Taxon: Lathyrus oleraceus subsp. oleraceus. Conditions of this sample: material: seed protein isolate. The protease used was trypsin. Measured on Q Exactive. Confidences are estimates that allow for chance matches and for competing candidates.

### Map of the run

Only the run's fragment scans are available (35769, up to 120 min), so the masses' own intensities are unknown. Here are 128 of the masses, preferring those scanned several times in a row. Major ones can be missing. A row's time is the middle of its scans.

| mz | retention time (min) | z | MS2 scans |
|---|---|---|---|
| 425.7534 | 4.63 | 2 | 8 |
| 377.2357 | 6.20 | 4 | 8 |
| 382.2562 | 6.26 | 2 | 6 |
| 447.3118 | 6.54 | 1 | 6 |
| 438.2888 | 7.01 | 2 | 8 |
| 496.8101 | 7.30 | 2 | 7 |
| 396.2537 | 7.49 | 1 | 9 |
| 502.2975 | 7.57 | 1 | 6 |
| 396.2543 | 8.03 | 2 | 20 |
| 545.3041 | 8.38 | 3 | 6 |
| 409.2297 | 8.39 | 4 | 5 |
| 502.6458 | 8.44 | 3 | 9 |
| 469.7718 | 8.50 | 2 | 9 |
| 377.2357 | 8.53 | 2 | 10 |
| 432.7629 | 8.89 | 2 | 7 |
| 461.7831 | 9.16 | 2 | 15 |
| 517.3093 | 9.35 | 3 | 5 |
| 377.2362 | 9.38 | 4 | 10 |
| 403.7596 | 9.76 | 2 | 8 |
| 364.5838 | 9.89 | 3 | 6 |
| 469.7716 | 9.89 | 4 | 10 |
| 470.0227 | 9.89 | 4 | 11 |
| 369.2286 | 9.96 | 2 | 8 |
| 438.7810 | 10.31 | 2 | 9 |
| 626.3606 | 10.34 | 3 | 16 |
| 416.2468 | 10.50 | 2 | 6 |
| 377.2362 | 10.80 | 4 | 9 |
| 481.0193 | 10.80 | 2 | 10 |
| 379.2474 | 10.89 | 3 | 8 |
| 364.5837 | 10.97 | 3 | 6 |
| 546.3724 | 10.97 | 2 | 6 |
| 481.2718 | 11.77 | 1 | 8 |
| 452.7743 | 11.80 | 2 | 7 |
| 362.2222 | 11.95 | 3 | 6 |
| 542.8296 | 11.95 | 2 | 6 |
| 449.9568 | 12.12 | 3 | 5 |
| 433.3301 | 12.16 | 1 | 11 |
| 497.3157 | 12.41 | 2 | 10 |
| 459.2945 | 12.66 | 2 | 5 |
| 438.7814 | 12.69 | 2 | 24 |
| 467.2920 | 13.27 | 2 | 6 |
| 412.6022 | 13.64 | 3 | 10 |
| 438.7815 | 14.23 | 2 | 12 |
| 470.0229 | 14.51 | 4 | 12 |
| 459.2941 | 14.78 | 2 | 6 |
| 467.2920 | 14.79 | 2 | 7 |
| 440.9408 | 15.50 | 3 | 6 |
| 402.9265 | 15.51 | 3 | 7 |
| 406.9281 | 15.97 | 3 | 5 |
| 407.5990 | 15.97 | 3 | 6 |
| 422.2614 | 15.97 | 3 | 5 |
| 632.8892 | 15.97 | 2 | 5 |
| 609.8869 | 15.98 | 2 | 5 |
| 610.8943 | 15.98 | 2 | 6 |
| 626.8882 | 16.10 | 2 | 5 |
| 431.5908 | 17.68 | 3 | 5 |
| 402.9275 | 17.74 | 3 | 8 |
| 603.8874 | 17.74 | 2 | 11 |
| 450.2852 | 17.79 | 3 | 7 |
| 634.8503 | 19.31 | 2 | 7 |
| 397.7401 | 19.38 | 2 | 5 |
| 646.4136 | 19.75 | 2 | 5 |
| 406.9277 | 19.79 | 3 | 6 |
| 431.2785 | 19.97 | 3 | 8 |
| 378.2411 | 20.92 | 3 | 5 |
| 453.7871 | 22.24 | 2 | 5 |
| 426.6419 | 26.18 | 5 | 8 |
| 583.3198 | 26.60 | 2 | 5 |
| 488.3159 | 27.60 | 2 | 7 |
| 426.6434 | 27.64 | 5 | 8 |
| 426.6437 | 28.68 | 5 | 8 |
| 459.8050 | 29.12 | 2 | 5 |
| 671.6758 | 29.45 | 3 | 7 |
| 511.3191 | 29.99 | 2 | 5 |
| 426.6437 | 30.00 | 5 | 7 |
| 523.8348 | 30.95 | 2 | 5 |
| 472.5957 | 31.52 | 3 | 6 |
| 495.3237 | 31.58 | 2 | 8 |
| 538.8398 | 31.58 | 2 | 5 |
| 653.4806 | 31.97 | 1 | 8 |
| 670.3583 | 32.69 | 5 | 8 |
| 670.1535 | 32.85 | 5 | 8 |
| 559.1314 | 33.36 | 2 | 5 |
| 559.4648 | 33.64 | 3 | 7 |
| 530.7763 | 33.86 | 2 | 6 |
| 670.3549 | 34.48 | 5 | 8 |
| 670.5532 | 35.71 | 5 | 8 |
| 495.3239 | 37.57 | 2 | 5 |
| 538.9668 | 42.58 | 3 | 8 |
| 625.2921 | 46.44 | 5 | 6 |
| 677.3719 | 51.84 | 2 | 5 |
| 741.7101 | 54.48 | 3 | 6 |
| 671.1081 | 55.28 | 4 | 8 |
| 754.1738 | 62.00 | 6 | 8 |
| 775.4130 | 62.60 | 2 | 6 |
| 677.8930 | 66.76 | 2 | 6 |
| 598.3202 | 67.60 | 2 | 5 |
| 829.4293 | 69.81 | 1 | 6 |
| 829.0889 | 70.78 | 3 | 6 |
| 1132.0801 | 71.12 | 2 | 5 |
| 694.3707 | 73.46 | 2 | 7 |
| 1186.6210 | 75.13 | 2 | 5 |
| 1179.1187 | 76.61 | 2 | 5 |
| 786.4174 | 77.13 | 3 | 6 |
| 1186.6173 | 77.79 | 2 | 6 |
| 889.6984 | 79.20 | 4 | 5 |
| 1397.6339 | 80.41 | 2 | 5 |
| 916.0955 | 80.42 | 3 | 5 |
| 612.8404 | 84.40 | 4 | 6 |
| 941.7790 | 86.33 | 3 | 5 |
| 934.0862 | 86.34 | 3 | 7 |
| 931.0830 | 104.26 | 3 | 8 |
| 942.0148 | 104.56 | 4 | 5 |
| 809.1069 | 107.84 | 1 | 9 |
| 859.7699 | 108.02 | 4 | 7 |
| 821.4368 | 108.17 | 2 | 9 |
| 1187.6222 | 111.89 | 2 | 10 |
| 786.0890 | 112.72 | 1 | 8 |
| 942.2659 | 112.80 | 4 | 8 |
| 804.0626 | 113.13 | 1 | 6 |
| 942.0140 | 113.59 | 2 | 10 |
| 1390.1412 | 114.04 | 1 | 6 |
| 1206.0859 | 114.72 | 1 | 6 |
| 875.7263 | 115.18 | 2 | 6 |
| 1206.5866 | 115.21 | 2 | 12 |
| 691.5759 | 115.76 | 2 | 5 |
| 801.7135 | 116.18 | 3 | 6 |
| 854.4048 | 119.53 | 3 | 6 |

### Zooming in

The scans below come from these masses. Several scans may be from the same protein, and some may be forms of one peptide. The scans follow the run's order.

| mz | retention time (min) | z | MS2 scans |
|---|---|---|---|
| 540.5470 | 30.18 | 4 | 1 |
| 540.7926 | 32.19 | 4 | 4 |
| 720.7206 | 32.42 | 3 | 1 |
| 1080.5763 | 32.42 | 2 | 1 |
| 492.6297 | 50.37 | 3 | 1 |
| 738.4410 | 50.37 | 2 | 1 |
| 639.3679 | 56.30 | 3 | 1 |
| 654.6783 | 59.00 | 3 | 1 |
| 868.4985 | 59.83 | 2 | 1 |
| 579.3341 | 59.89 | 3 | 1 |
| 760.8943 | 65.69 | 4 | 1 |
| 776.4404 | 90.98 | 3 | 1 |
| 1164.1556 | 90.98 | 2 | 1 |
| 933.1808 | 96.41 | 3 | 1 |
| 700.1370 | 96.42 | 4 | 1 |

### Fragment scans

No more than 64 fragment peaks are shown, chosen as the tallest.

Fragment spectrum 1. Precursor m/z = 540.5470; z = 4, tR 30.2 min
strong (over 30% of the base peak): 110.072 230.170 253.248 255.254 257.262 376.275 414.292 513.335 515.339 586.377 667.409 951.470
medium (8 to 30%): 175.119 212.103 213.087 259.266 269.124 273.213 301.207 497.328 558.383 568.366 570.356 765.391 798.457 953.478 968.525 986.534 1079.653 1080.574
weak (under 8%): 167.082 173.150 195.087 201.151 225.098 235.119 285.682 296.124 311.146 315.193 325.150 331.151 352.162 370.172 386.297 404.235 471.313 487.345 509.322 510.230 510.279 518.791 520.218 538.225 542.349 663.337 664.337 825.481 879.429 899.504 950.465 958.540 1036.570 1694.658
Interpreted peaks: 110.072 (imm. H); 667.409 (y4); 376.275 (y1); 513.335 (y2); 230.170 (cleaved tag); 586.377 (b4); 515.339 (b3); 414.292 (b2); 301.207 (b1); 798.457 (b6); 570.356 (y3); 497.328 (b3-H2O); 986.534 (b8); 269.124 (int PNG); 568.366 (b4-H2O); 212.103 (int PN); 213.087 (int PD); 273.213 (a1); 558.383 (a4); 968.525 (b8-H2O); 285.682 (y3^2+); 195.087 (int GH); 899.504 (b7); 370.172 (int PNGT); 386.297 (a2); 538.225 (int PDTSH); 487.345 (a3); 518.791 (y8^2+); 225.098 (int SH); 235.119 (int HP); 1036.570 (y8); 404.235 (y6-H2O^2+); 510.279 (y8-NH3^2+); 958.540 (a8); 825.481 (y6)
Suggested sequence: [TMT6plex]-ALTAPDTSHPNGTPGHK[TMT6plex], 99%

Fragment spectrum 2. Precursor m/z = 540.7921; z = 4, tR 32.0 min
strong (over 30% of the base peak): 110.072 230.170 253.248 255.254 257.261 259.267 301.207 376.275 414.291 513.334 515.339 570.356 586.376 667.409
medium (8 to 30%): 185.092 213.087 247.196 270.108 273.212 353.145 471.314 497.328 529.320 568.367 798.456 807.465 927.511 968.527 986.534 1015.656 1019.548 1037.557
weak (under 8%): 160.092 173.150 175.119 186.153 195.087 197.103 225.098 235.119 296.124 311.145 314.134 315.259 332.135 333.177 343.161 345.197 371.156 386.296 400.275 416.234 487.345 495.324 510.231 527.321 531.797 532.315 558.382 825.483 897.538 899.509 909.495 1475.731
Relative to scan 1, the neutral mass is about 0.98 Da heavier. Shared peaks include scan 1's b6, b7, b8, y1, y2, y3, y4 and y6. Shifted by that mass: that scan's y8 to 1037.557.
Interpreted peaks: 110.072 (imm. H); 230.170 (cleaved tag); 667.409 (y4); 376.275 (y1); 513.334 (y2); 586.376 (b4); 515.339 (b3); 570.356 (y3); 301.207 (b1); 414.291 (b2); 213.087 (int PD); 798.456 (b6); 1037.557 (y8); 273.212 (a1); 497.328 (b3-H2O); 807.465 (y6-H2O); 568.367 (b4-H2O); 1019.548 (y8-H2O); 986.534 (b8); 968.527 (b8-H2O); 270.108 (int PN[Deamidated]G); 185.092 (int PD-CO); 386.296 (a2); 558.382 (a4); 371.156 (int PN[Deamidated]GT); 899.509 (b7); 825.483 (y6); 314.134 (int PDT); 225.098 (int SH); 296.124 (int PDT-H2O); 195.087 (int GH); 197.103 (int SH-CO); 487.345 (a3); 235.119 (int HP); 495.324 (y2-H2O); 1475.731 (b13-H2O)
Suggested sequence: [TMT6plex]-ALTAPDTSHPN[Deamidated]GTPGHK[TMT6plex], 95%

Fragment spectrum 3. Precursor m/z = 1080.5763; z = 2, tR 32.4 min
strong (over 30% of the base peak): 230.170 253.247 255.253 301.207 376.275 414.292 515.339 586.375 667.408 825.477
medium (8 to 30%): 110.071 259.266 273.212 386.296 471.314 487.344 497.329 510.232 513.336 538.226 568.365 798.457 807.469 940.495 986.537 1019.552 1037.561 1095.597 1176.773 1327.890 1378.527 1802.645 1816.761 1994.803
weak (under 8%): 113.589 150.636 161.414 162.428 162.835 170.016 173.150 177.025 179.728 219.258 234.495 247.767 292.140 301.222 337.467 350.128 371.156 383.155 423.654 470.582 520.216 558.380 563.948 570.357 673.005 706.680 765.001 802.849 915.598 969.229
The same neutral mass as scan 2, at another charge and at about the same time. Shared peaks include scan 2's b6, b8, y1, y2, y3, y4, y6 and y8.
Interpreted peaks: 667.408 (y4); 230.170 (cleaved tag); 301.207 (b1); 515.339 (b3); 825.477 (y6); 376.275 (y1); 586.375 (b4); 414.292 (b2); 1037.561 (y8); 798.457 (b6); 273.212 (a1); 538.226 (int PDTSH); 513.336 (y2); 110.071 (imm. H); 497.329 (b3-H2O); 1019.552 (y8-H2O); 986.537 (b8); 568.365 (b4-H2O); 487.344 (a3); 807.469 (y6-H2O); 386.296 (a2); 570.357 (y3); 558.380 (a4); 371.156 (int PN[Deamidated]GT); 292.140 (int PGH)
Suggested sequence: [TMT6plex]-ALTAPDTSHPN[Deamidated]GTPGHK[TMT6plex], 90%

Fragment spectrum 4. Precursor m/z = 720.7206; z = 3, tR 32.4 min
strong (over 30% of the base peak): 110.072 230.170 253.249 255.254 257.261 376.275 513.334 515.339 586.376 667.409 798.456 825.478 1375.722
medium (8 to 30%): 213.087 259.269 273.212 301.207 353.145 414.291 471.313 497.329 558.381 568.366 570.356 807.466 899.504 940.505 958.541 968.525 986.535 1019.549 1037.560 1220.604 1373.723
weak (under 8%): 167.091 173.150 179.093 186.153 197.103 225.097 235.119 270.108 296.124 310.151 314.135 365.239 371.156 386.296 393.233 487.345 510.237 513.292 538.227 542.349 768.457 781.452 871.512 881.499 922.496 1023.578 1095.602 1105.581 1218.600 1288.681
Same neutral mass as scan 2, in a different charge state and at about the same time. Recurring here: that scan's b7, b8, y1, y2, y3, y4, y6 and y8.
Interpreted peaks: 667.409 (y4); 110.072 (imm. H); 586.376 (b4); 230.170 (cleaved tag); 515.339 (b3); 376.275 (y1); 798.456 (b6); 513.334 (y2); 825.478 (y6); 301.207 (b1); 1037.560 (y8); 414.291 (b2); 986.535 (b8); 570.356 (y3); 940.505 (y7); 807.466 (y6-H2O); 968.525 (b8-H2O); 899.504 (b7); 568.366 (b4-H2O); 213.087 (int PD); 1019.549 (y8-H2O); 958.541 (a8); 273.212 (a1); 497.329 (b3-H2O); 558.381 (a4); 296.124 (int PDT-H2O); 768.457 (y5); 922.496 (y7-H2O); 386.296 (a2); 235.119 (int HP); 487.345 (a3); 197.103 (int SH-CO); 314.135 (int PDT); 881.499 (b7-H2O); 270.108 (int PN[Deamidated]G); 371.156 (int PN[Deamidated]GT); 871.512 (a7); 538.227 (int PDTSH); 1105.581 (b9-H2O); 225.097 (int SH)
Suggested sequence: [TMT6plex]-ALTAPDTSHPN[Deamidated]GTPGHK[TMT6plex], 99%

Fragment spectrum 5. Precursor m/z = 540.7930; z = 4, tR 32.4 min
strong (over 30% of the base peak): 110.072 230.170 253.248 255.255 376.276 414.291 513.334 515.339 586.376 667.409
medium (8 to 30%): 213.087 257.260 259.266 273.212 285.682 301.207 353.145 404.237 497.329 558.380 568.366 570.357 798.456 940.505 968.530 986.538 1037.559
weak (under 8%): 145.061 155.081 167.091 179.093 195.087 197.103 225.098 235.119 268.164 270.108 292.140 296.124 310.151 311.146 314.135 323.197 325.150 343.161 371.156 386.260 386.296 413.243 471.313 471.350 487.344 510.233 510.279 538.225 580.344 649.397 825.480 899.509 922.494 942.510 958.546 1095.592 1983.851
The same neutral mass as scan 4, in a different charge state and at about the same time. Recurring here: scan 4's b8, y1, y2, y3, y4, y6, y7 and y8.
Interpreted peaks: 110.072 (imm. H); 667.409 (y4); 376.276 (y1); 513.334 (y2); 586.376 (b4); 515.339 (b3); 230.170 (cleaved tag); 414.291 (b2); 301.207 (b1); 798.456 (b6); 1037.559 (y8); 570.357 (y3); 497.329 (b3-H2O); 213.087 (int PD); 986.538 (b8); 568.366 (b4-H2O); 404.237 (y6-H2O^2+); 285.682 (y3^2+); 940.505 (y7); 968.530 (b8-H2O); 273.212 (a1); 558.380 (a4); 825.480 (y6); 899.509 (b7); 510.279 (y8-H2O^2+); 371.156 (int PN[Deamidated]GT); 296.124 (int PDT-H2O); 958.546 (a8); 197.103 (int SH-CO); 386.296 (a2); 167.091 (int GH-CO); 195.087 (int GH); 487.344 (a3); 235.119 (int HP); 225.098 (int SH); 649.397 (y4-H2O); 270.108 (int PN[Deamidated]G); 538.225 (int PDTSH); 922.494 (y7-H2O); 292.140 (int PGH); 314.135 (int PDT); 155.081 (int PG); 413.243 (y6^2+)
Suggested sequence: [TMT6plex]-ALTAPDTSHPN[Deamidated]GTPGHK[TMT6plex], 99%

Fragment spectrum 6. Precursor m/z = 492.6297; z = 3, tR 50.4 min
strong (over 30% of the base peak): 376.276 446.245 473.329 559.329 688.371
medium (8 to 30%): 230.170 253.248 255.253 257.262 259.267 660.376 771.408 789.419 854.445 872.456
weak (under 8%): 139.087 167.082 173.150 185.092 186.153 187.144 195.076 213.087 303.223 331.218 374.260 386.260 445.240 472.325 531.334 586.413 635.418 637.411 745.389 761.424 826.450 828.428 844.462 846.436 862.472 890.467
Interpreted peaks: 473.329 (y2); 446.245 (b2); 559.329 (b3); 688.371 (b4); 376.276 (y1); 230.170 (cleaved tag); 771.408 (b5-H2O); 872.456 (b6-H2O); 660.376 (a4); 789.419 (b5); 531.334 (a3); 331.218 (b1); 890.467 (b6); 862.472 (a6); 761.424 (a5); 586.413 (y3); 303.223 (a1)
Suggested sequence: [TMT6plex]-TDLETTLPK[TMT6plex], 99%

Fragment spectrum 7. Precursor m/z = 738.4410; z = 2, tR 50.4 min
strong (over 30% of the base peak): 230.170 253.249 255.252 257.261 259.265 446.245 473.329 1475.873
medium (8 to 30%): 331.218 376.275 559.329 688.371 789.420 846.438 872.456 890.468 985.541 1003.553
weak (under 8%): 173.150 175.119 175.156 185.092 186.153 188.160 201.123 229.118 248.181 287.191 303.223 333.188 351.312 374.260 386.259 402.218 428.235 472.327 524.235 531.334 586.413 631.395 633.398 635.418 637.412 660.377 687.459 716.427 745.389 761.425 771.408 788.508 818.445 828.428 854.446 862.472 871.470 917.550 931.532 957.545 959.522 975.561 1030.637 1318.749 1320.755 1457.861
The same neutral mass as scan 6, in a different charge state and at about the same time. Recurring here: scan 6's b2, b3, b4, b5, b6, y1, y2 and y3.
Interpreted peaks: 473.329 (y2); 446.245 (b2); 230.170 (cleaved tag); 1475.873 (precursor); 688.371 (b4); 872.456 (b6-H2O); 890.468 (b6); 789.420 (b5); 376.275 (y1); 559.329 (b3); 1003.553 (b7); 985.541 (b7-H2O); 331.218 (b1); 771.408 (b5-H2O); 586.413 (y3); 862.472 (a6); 660.377 (a4); 303.223 (a1); 975.561 (a7); 788.508 (y5); 761.425 (a5); 687.459 (y4); 531.334 (a3); 917.550 (y6); 1030.637 (y7); 428.235 (b2-H2O)
Suggested sequence: [TMT6plex]-TDLETTLPK[TMT6plex], 99%

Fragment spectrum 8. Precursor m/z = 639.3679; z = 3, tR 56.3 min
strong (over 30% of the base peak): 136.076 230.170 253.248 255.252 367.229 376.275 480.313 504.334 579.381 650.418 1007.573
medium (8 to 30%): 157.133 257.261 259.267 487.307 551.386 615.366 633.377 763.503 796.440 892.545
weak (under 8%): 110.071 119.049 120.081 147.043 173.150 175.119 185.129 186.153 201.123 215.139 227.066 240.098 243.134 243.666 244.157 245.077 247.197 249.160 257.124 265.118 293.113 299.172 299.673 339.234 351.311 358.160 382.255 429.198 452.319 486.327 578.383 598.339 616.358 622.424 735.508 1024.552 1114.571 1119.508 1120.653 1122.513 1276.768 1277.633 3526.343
Interpreted peaks: 650.418 (b4); 579.381 (b3); 480.313 (b2); 1007.573 (b7); 367.229 (b1); 230.170 (cleaved tag); 376.275 (y1); 504.334 (y2); 136.076 (imm. Y); 633.377 (y3); 551.386 (a3); 796.440 (y4); 487.307 (y2-NH3); 763.503 (b5); 892.545 (b6); 157.133 (int AL-CO); 615.366 (y3-H2O); 265.118 (int YE-CO); 185.129 (int AL); 339.234 (a1); 358.160 (int LED); 452.319 (a2); 735.508 (a5); 245.077 (int ED); 243.134 (int LE); 622.424 (a4); 429.198 (int ALED); 486.327 (y2-H2O); 382.255 (b5^2+); 1120.653 (b8); 293.113 (int YE); 227.066 (int ED-H2O); 110.071 (imm. H); 244.157 (y2-NH3^2+); 215.139 (int LE-CO); 1024.552 (y6)
Suggested sequence: [TMT6plex]-HLVALEDIYEQK[TMT6plex], 99%

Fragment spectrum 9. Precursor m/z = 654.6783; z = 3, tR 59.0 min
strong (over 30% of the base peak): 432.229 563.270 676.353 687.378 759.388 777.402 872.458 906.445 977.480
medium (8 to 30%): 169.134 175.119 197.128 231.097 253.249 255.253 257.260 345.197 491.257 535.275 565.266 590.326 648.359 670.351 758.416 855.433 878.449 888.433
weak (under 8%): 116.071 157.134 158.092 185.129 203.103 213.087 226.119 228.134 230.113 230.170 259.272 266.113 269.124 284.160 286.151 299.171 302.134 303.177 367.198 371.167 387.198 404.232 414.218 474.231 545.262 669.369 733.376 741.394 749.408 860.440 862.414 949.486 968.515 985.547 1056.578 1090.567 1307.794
Interpreted peaks: 563.270 (b3); 687.378 (y6); 759.388 (b5-H2O); 676.353 (b4); 906.445 (b6); 777.402 (b5); 977.480 (b7); 872.458 (y8); 432.229 (b2); 535.275 (a3); 491.257 (y4); 888.433 (b6-H2O); 169.134 (int PV-CO); 175.119 (y1); 648.359 (a4); 590.326 (y5); 758.416 (y7); 197.128 (int PV); 878.449 (a6); 855.433 (y8-NH3); 231.097 (int TE); 345.197 (b1); 670.351 (y6-NH3); 985.547 (y9); 158.092 (y1-NH3); 286.151 (y2-NH3); 213.087 (int TE-H2O); 230.170 (cleaved tag); 284.160 (int PVS); 474.231 (y4-NH3); 228.134 (int LN); 949.486 (a7); 299.171 (int ALN); 303.177 (y2); 157.134 (int AL-CO); 1090.567 (b8); 749.408 (a5); 545.262 (b3-H2O); 230.113 (int TQ); 203.103 (int TE-CO); 185.129 (int AL); 741.394 (y7-NH3); 387.198 (y3-NH3); 669.369 (y6-H2O); 302.134 (int TEA); 968.515 (y9-NH3); 1056.578 (y10); 414.218 (b2-H2O)
Suggested sequence: [TMT6plex]-DSMITEALNAPVSTQR, 99%

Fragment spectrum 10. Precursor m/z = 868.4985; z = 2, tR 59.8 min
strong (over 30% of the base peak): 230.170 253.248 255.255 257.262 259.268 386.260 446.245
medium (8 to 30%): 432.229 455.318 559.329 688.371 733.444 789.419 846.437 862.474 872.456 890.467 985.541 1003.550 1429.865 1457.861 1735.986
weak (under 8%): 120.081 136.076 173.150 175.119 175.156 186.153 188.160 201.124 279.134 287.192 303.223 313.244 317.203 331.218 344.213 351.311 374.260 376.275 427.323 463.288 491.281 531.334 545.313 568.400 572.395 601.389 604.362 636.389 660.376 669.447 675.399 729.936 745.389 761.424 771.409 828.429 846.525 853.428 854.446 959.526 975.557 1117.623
Relative to scan 7, this peptide measures about 260.12 Da heavier. The peaks in common include that scan's b1, b2, b3, b4, b5, b6 and b7. Moved by the same mass: scan 7's y1 to 636.389 (y3 here), y2 to 733.444 (y4 here), y3 to 846.525 (y5 here).
Interpreted peaks: 230.170 (cleaved tag); 446.245 (b2); 733.444 (y4); 688.371 (b4); 890.467 (b6); 872.456 (b6-H2O); 789.419 (b5); 1003.550 (b7); 559.329 (b3); 1457.861 (b9); 1735.986 (precursor); 1429.865 (a9); 862.474 (a6); 985.541 (b7-H2O); 660.376 (a4); 771.409 (b5-H2O); 331.218 (b1); 279.134 (y2); 303.223 (a1); 975.557 (a7); 761.424 (a5); 636.389 (y3); 531.334 (a3); 846.525 (y5); 568.400 (int LPK[TMT6plex]); 669.447 (int TLPK[TMT6plex]); 136.076 (imm. Y)
Suggested sequence: [TMT6plex]-TDLETTLPK[TMT6plex]PY, 99%

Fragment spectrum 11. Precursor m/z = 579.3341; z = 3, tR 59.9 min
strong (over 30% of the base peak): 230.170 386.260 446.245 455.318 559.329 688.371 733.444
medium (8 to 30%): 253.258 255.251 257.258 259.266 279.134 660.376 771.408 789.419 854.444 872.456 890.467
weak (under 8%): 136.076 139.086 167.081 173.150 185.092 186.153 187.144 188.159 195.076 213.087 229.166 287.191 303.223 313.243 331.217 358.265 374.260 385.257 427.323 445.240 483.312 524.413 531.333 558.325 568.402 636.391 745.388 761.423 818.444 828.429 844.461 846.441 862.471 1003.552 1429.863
The same neutral mass as scan 10, in a different charge state and at about the same time. Shared peaks include scan 10's b3, b4, b5, b6, b7, y2, y3 and y4.
Interpreted peaks: 446.245 (b2); 559.329 (b3); 230.170 (cleaved tag); 688.371 (b4); 455.318 (int PK[TMT6plex]); 733.444 (y4); 279.134 (y2); 771.408 (b5-H2O); 872.456 (b6-H2O); 789.419 (b5); 660.376 (a4); 890.467 (b6); 427.323 (int PK[TMT6plex]-CO); 862.471 (a6); 636.391 (y3); 331.217 (b1); 761.423 (a5); 531.333 (a3); 303.223 (a1); 568.402 (int LPK[TMT6plex]); 1003.552 (b7); 136.076 (imm. Y)
Suggested sequence: [TMT6plex]-TDLETTLPK[TMT6plex]PY, 99%

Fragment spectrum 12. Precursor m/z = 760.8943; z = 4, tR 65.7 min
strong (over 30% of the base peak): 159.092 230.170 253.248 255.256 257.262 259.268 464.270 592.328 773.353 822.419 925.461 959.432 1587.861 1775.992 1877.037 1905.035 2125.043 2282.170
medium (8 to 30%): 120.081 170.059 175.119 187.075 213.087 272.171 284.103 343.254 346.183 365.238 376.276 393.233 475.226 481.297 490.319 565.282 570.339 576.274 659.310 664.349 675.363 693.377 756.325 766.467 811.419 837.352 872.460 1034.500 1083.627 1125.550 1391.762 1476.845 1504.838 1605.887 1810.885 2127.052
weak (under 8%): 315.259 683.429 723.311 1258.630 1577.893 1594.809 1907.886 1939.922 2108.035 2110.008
Interpreted peaks: 230.170 (cleaved tag); 1905.035 (b13); 159.092 (imm. W); 773.353 (y7-CH4SO); 592.328 (b3); 1877.037 (a13); 959.432 (y8-CH4SO); 464.270 (b2); 822.419 (b5); 1775.992 (b12); 393.233 (b1); 1391.762 (b8); 346.183 (y3); 576.274 (y5); 1605.887 (b10); 675.363 (b4-H2O); 1504.838 (b9); 175.119 (y1); 475.226 (y4); 693.377 (b4); 659.310 (y6-CH4SO); 1034.500 (b7); 837.352 (y7); 365.238 (a1); 1476.845 (a9); 683.429 (int PDK[TMT6plex]L); 723.311 (y6); 1577.893 (a10)
Suggested sequence: [TMT6plex]-YAQTEPDK[TMT6plex]LTLGEIWNM[Oxidation]TEGNR, 99%

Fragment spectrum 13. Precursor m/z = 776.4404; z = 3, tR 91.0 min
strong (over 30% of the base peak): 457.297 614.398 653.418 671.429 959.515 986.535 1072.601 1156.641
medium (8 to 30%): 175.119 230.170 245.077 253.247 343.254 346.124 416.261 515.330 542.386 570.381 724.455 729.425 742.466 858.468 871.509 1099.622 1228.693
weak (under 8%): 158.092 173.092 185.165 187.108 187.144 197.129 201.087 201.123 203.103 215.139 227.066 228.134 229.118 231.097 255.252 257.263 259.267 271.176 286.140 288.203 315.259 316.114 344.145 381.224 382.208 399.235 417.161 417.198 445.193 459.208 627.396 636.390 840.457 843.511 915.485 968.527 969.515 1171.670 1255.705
Interpreted peaks: 986.535 (b7); 959.515 (y8); 671.429 (b4); 1156.641 (b9); 614.398 (y5); 653.418 (b4-H2O); 457.297 (b2); 1072.601 (y9); 570.381 (b3); 742.466 (b5); 729.425 (y6); 871.509 (b6); 724.455 (b5-H2O); 858.468 (y7); 175.119 (y1); 515.330 (y4); 542.386 (a3); 346.124 (int TED); 343.254 (b1); 230.170 (cleaved tag); 1228.693 (y11); 1099.622 (b8); 416.261 (y3); 245.077 (int ED); 316.114 (int AED); 968.527 (b7-H2O); 445.193 (int TEDV); 315.259 (a1); 288.203 (y2); 158.092 (y1-NH3); 201.087 (int AE); 228.134 (int NI); 271.176 (y2-NH3); 1255.705 (b10); 215.139 (int IT); 227.066 (int ED-H2O); 399.235 (y3-NH3); 231.097 (int TE); 197.129 (int IT-H2O); 201.123 (int DL-CO); 843.511 (a6); 459.208 (int ITED); 1171.670 (y10); 229.118 (int DL); 173.092 (int TA); 417.161 (int TAED); 344.145 (int EDV); 969.515 (b7-NH3); 187.144 (int IT-CO); 203.103 (int TE-CO); 286.140 (int DLG); 840.457 (y7-H2O)
Suggested sequence: [TMT6plex]-INITAEDLGVITEDVVQLR, 99%

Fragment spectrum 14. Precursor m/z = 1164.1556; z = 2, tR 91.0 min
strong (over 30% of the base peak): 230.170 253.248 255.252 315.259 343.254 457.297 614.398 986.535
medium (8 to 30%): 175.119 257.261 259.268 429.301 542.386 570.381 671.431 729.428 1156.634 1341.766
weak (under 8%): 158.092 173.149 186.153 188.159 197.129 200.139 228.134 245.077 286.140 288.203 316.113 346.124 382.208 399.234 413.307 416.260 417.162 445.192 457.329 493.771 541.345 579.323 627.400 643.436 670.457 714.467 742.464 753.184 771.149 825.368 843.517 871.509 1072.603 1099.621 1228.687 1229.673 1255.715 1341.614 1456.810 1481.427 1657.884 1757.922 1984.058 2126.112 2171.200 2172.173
The same neutral mass as scan 13, in a different charge state and at about the same time. The peaks in common include scan 13's b10, y1, y2, y3, y5, y6, y9 and y11.
Interpreted peaks: 230.170 (cleaved tag); 457.297 (b2); 614.398 (y5); 315.259 (a1); 986.535 (b7); 343.254 (b1); 542.386 (a3); 175.119 (y1); 1156.634 (b9); 671.431 (b4); 1341.766 (y12); 570.381 (b3); 729.428 (y6); 429.301 (a2); 871.509 (b6); 1099.621 (b8); 346.124 (int TED); 1228.687 (y11); 1757.922 (y16); 158.092 (y1-NH3); 288.203 (y2); 1456.810 (y13); 228.134 (int NI); 643.436 (a4); 316.113 (int AED); 1255.715 (b10); 416.260 (y3); 445.192 (int TEDV); 742.464 (b5); 286.140 (int DLG); 417.162 (int TAED); 843.517 (a6); 200.139 (int NI-CO); 1072.603 (y9); 245.077 (int ED); 399.234 (y3-NH3); 714.467 (a5)
Suggested sequence: [TMT6plex]-INITAEDLGVITEDVVQLR, 99%

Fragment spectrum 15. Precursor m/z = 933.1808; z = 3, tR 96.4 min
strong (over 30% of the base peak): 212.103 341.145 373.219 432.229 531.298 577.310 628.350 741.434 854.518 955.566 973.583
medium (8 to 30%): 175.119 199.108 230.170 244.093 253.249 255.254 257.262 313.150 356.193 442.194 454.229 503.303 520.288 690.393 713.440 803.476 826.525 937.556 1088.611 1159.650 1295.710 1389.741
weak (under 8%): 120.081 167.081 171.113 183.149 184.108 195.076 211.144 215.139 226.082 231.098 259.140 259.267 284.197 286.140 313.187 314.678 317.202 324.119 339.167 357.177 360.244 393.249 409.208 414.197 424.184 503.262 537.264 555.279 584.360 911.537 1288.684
Interpreted peaks: 531.298 (b3); 432.229 (b2); 741.434 (b5); 955.566 (b7); 854.518 (b6); 341.145 (int PNE); 973.583 (y9); 212.103 (int PN); 577.310 (y5); 628.350 (b4); 373.219 (y3); 356.193 (y3-NH3); 937.556 (b7-H2O); 690.393 (y6); 713.440 (a5); 1389.741 (y13); 1159.650 (y11); 175.119 (y1); 803.476 (y7); 1088.611 (y10); 520.288 (y4); 826.525 (a6); 230.170 (cleaved tag); 244.093 (int NE); 442.194 (int TPNE); 503.303 (a3); 313.150 (int TPN); 199.108 (int TP); 1295.710 (b10); 454.229 (int PNEL); 1288.684 (y12); 171.113 (int GL); 215.139 (int IT); 259.140 (y2-NH3); 555.279 (int PNELT); 284.197 (int GLL); 120.081 (imm. F); 183.149 (int PI-CO); 357.177 (int NEL); 211.144 (int PI); 503.262 (y4-NH3); 317.202 (b1); 184.108 (int PN-CO); 226.082 (int NE-H2O); 286.140 (int DGL); 231.098 (int TE); 339.167 (int NEL-H2O)
Suggested sequence: [TMT6plex]-SDVPIITPNELTEADGLLLGFPTR, 99%

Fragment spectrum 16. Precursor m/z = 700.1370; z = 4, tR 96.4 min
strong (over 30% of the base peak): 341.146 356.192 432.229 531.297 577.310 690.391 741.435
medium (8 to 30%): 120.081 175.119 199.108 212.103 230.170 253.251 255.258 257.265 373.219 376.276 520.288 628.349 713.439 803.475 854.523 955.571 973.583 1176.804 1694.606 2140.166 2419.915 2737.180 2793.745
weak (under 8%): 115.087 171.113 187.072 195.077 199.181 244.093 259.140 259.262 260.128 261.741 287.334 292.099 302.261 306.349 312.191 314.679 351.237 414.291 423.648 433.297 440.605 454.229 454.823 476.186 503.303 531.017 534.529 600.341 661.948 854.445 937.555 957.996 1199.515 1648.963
Same neutral mass as scan 15, in a different charge state and at about the same time. Recurring here: scan 15's b7, y1, y3, y4, y5, y6, y7 and y9.
Interpreted peaks: 531.297 (b3); 741.435 (b5); 577.310 (y5); 432.229 (b2); 690.391 (y6); 341.146 (int PNE); 356.192 (y3-NH3); 628.349 (b4); 854.523 (b6); 803.475 (y7); 212.103 (int PN); 120.081 (imm. F); 520.288 (y4); 373.219 (y3); 955.571 (b7); 713.439 (a5); 175.119 (y1); 230.170 (cleaved tag); 199.108 (int TP); 973.583 (y9); 454.229 (int PNEL); 937.555 (b7-H2O); 244.093 (int NE); 503.303 (a3); 259.140 (y2-NH3); 171.113 (int GL); 187.072 (int AD); 312.191 (int ITP)
Suggested sequence: [TMT6plex]-SDVPIITPNELTEADGLLLGFPTR, 99%

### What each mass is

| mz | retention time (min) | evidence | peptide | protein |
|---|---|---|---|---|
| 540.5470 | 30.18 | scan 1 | [TMT6plex]-ALTAPDTSHPNGTPGHK[TMT6plex] | Peroxygenase (A0A9D4W9R0) |
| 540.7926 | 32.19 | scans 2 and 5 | [TMT6plex]-ALTAPDTSHPN[Deamidated]GTPGHK[TMT6plex] | Peroxygenase (A0A9D4W9R0) |
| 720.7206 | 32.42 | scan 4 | [TMT6plex]-ALTAPDTSHPN[Deamidated]GTPGHK[TMT6plex] | Peroxygenase (A0A9D4W9R0) |
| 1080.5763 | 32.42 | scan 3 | [TMT6plex]-ALTAPDTSHPN[Deamidated]GTPGHK[TMT6plex] | Peroxygenase (A0A9D4W9R0) |
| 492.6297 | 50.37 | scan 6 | [TMT6plex]-TDLETTLPK[TMT6plex] | Peroxygenase (A0A9D4W9R0) |
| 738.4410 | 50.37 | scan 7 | [TMT6plex]-TDLETTLPK[TMT6plex] | Peroxygenase (A0A9D4W9R0) |
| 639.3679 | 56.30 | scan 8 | [TMT6plex]-HLVALEDIYEQK[TMT6plex] | 4-alpha-glucanotransferase (A0A9D5ABI3) |
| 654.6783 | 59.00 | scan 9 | [TMT6plex]-DSMITEALNAPVSTQR | Peroxygenase (A0A9D4W9R0) |
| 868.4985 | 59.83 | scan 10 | [TMT6plex]-TDLETTLPK[TMT6plex]PY | Peroxygenase (A0A9D4W9R0) |
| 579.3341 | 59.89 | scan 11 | [TMT6plex]-TDLETTLPK[TMT6plex]PY | Peroxygenase (A0A9D4W9R0) |
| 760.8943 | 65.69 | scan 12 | [TMT6plex]-YAQTEPDK[TMT6plex]LTLGEIWNM[Oxidation]TEGNR | Peroxygenase (A0A9D4W9R0) |
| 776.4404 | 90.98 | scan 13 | [TMT6plex]-INITAEDLGVITEDVVQLR | 4-alpha-glucanotransferase (A0A9D5ABI3) |
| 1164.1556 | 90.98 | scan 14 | [TMT6plex]-INITAEDLGVITEDVVQLR | 4-alpha-glucanotransferase (A0A9D5ABI3) |
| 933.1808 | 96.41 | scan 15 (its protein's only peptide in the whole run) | [TMT6plex]-SDVPIITPNELTEADGLLLGFPTR | NAD(P)H dehydrogenase (quinone) (A0A9D4VPG2) (rests on one peptide) |
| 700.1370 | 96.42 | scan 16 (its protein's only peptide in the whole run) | [TMT6plex]-SDVPIITPNELTEADGLLLGFPTR | NAD(P)H dehydrogenase (quinone) (A0A9D4VPG2) (rests on one peptide) |

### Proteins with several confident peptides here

- Scans 1, 2, 3, 4, 5, 6, 7, 9, 10, 11 and 12: 5 peptides of Peroxygenase (KIW84_063752, A0A9D4W9R0). These scans cover residues 8-23, 27-37, 41-57 and 160-181 of its 241 residues.
- Scans 8, 13 and 14: 2 peptides of 4-alpha-glucanotransferase (KIW84_052095, A0A9D5ABI3). These scans cover residues 243-254 and 411-429 of its 572 residues.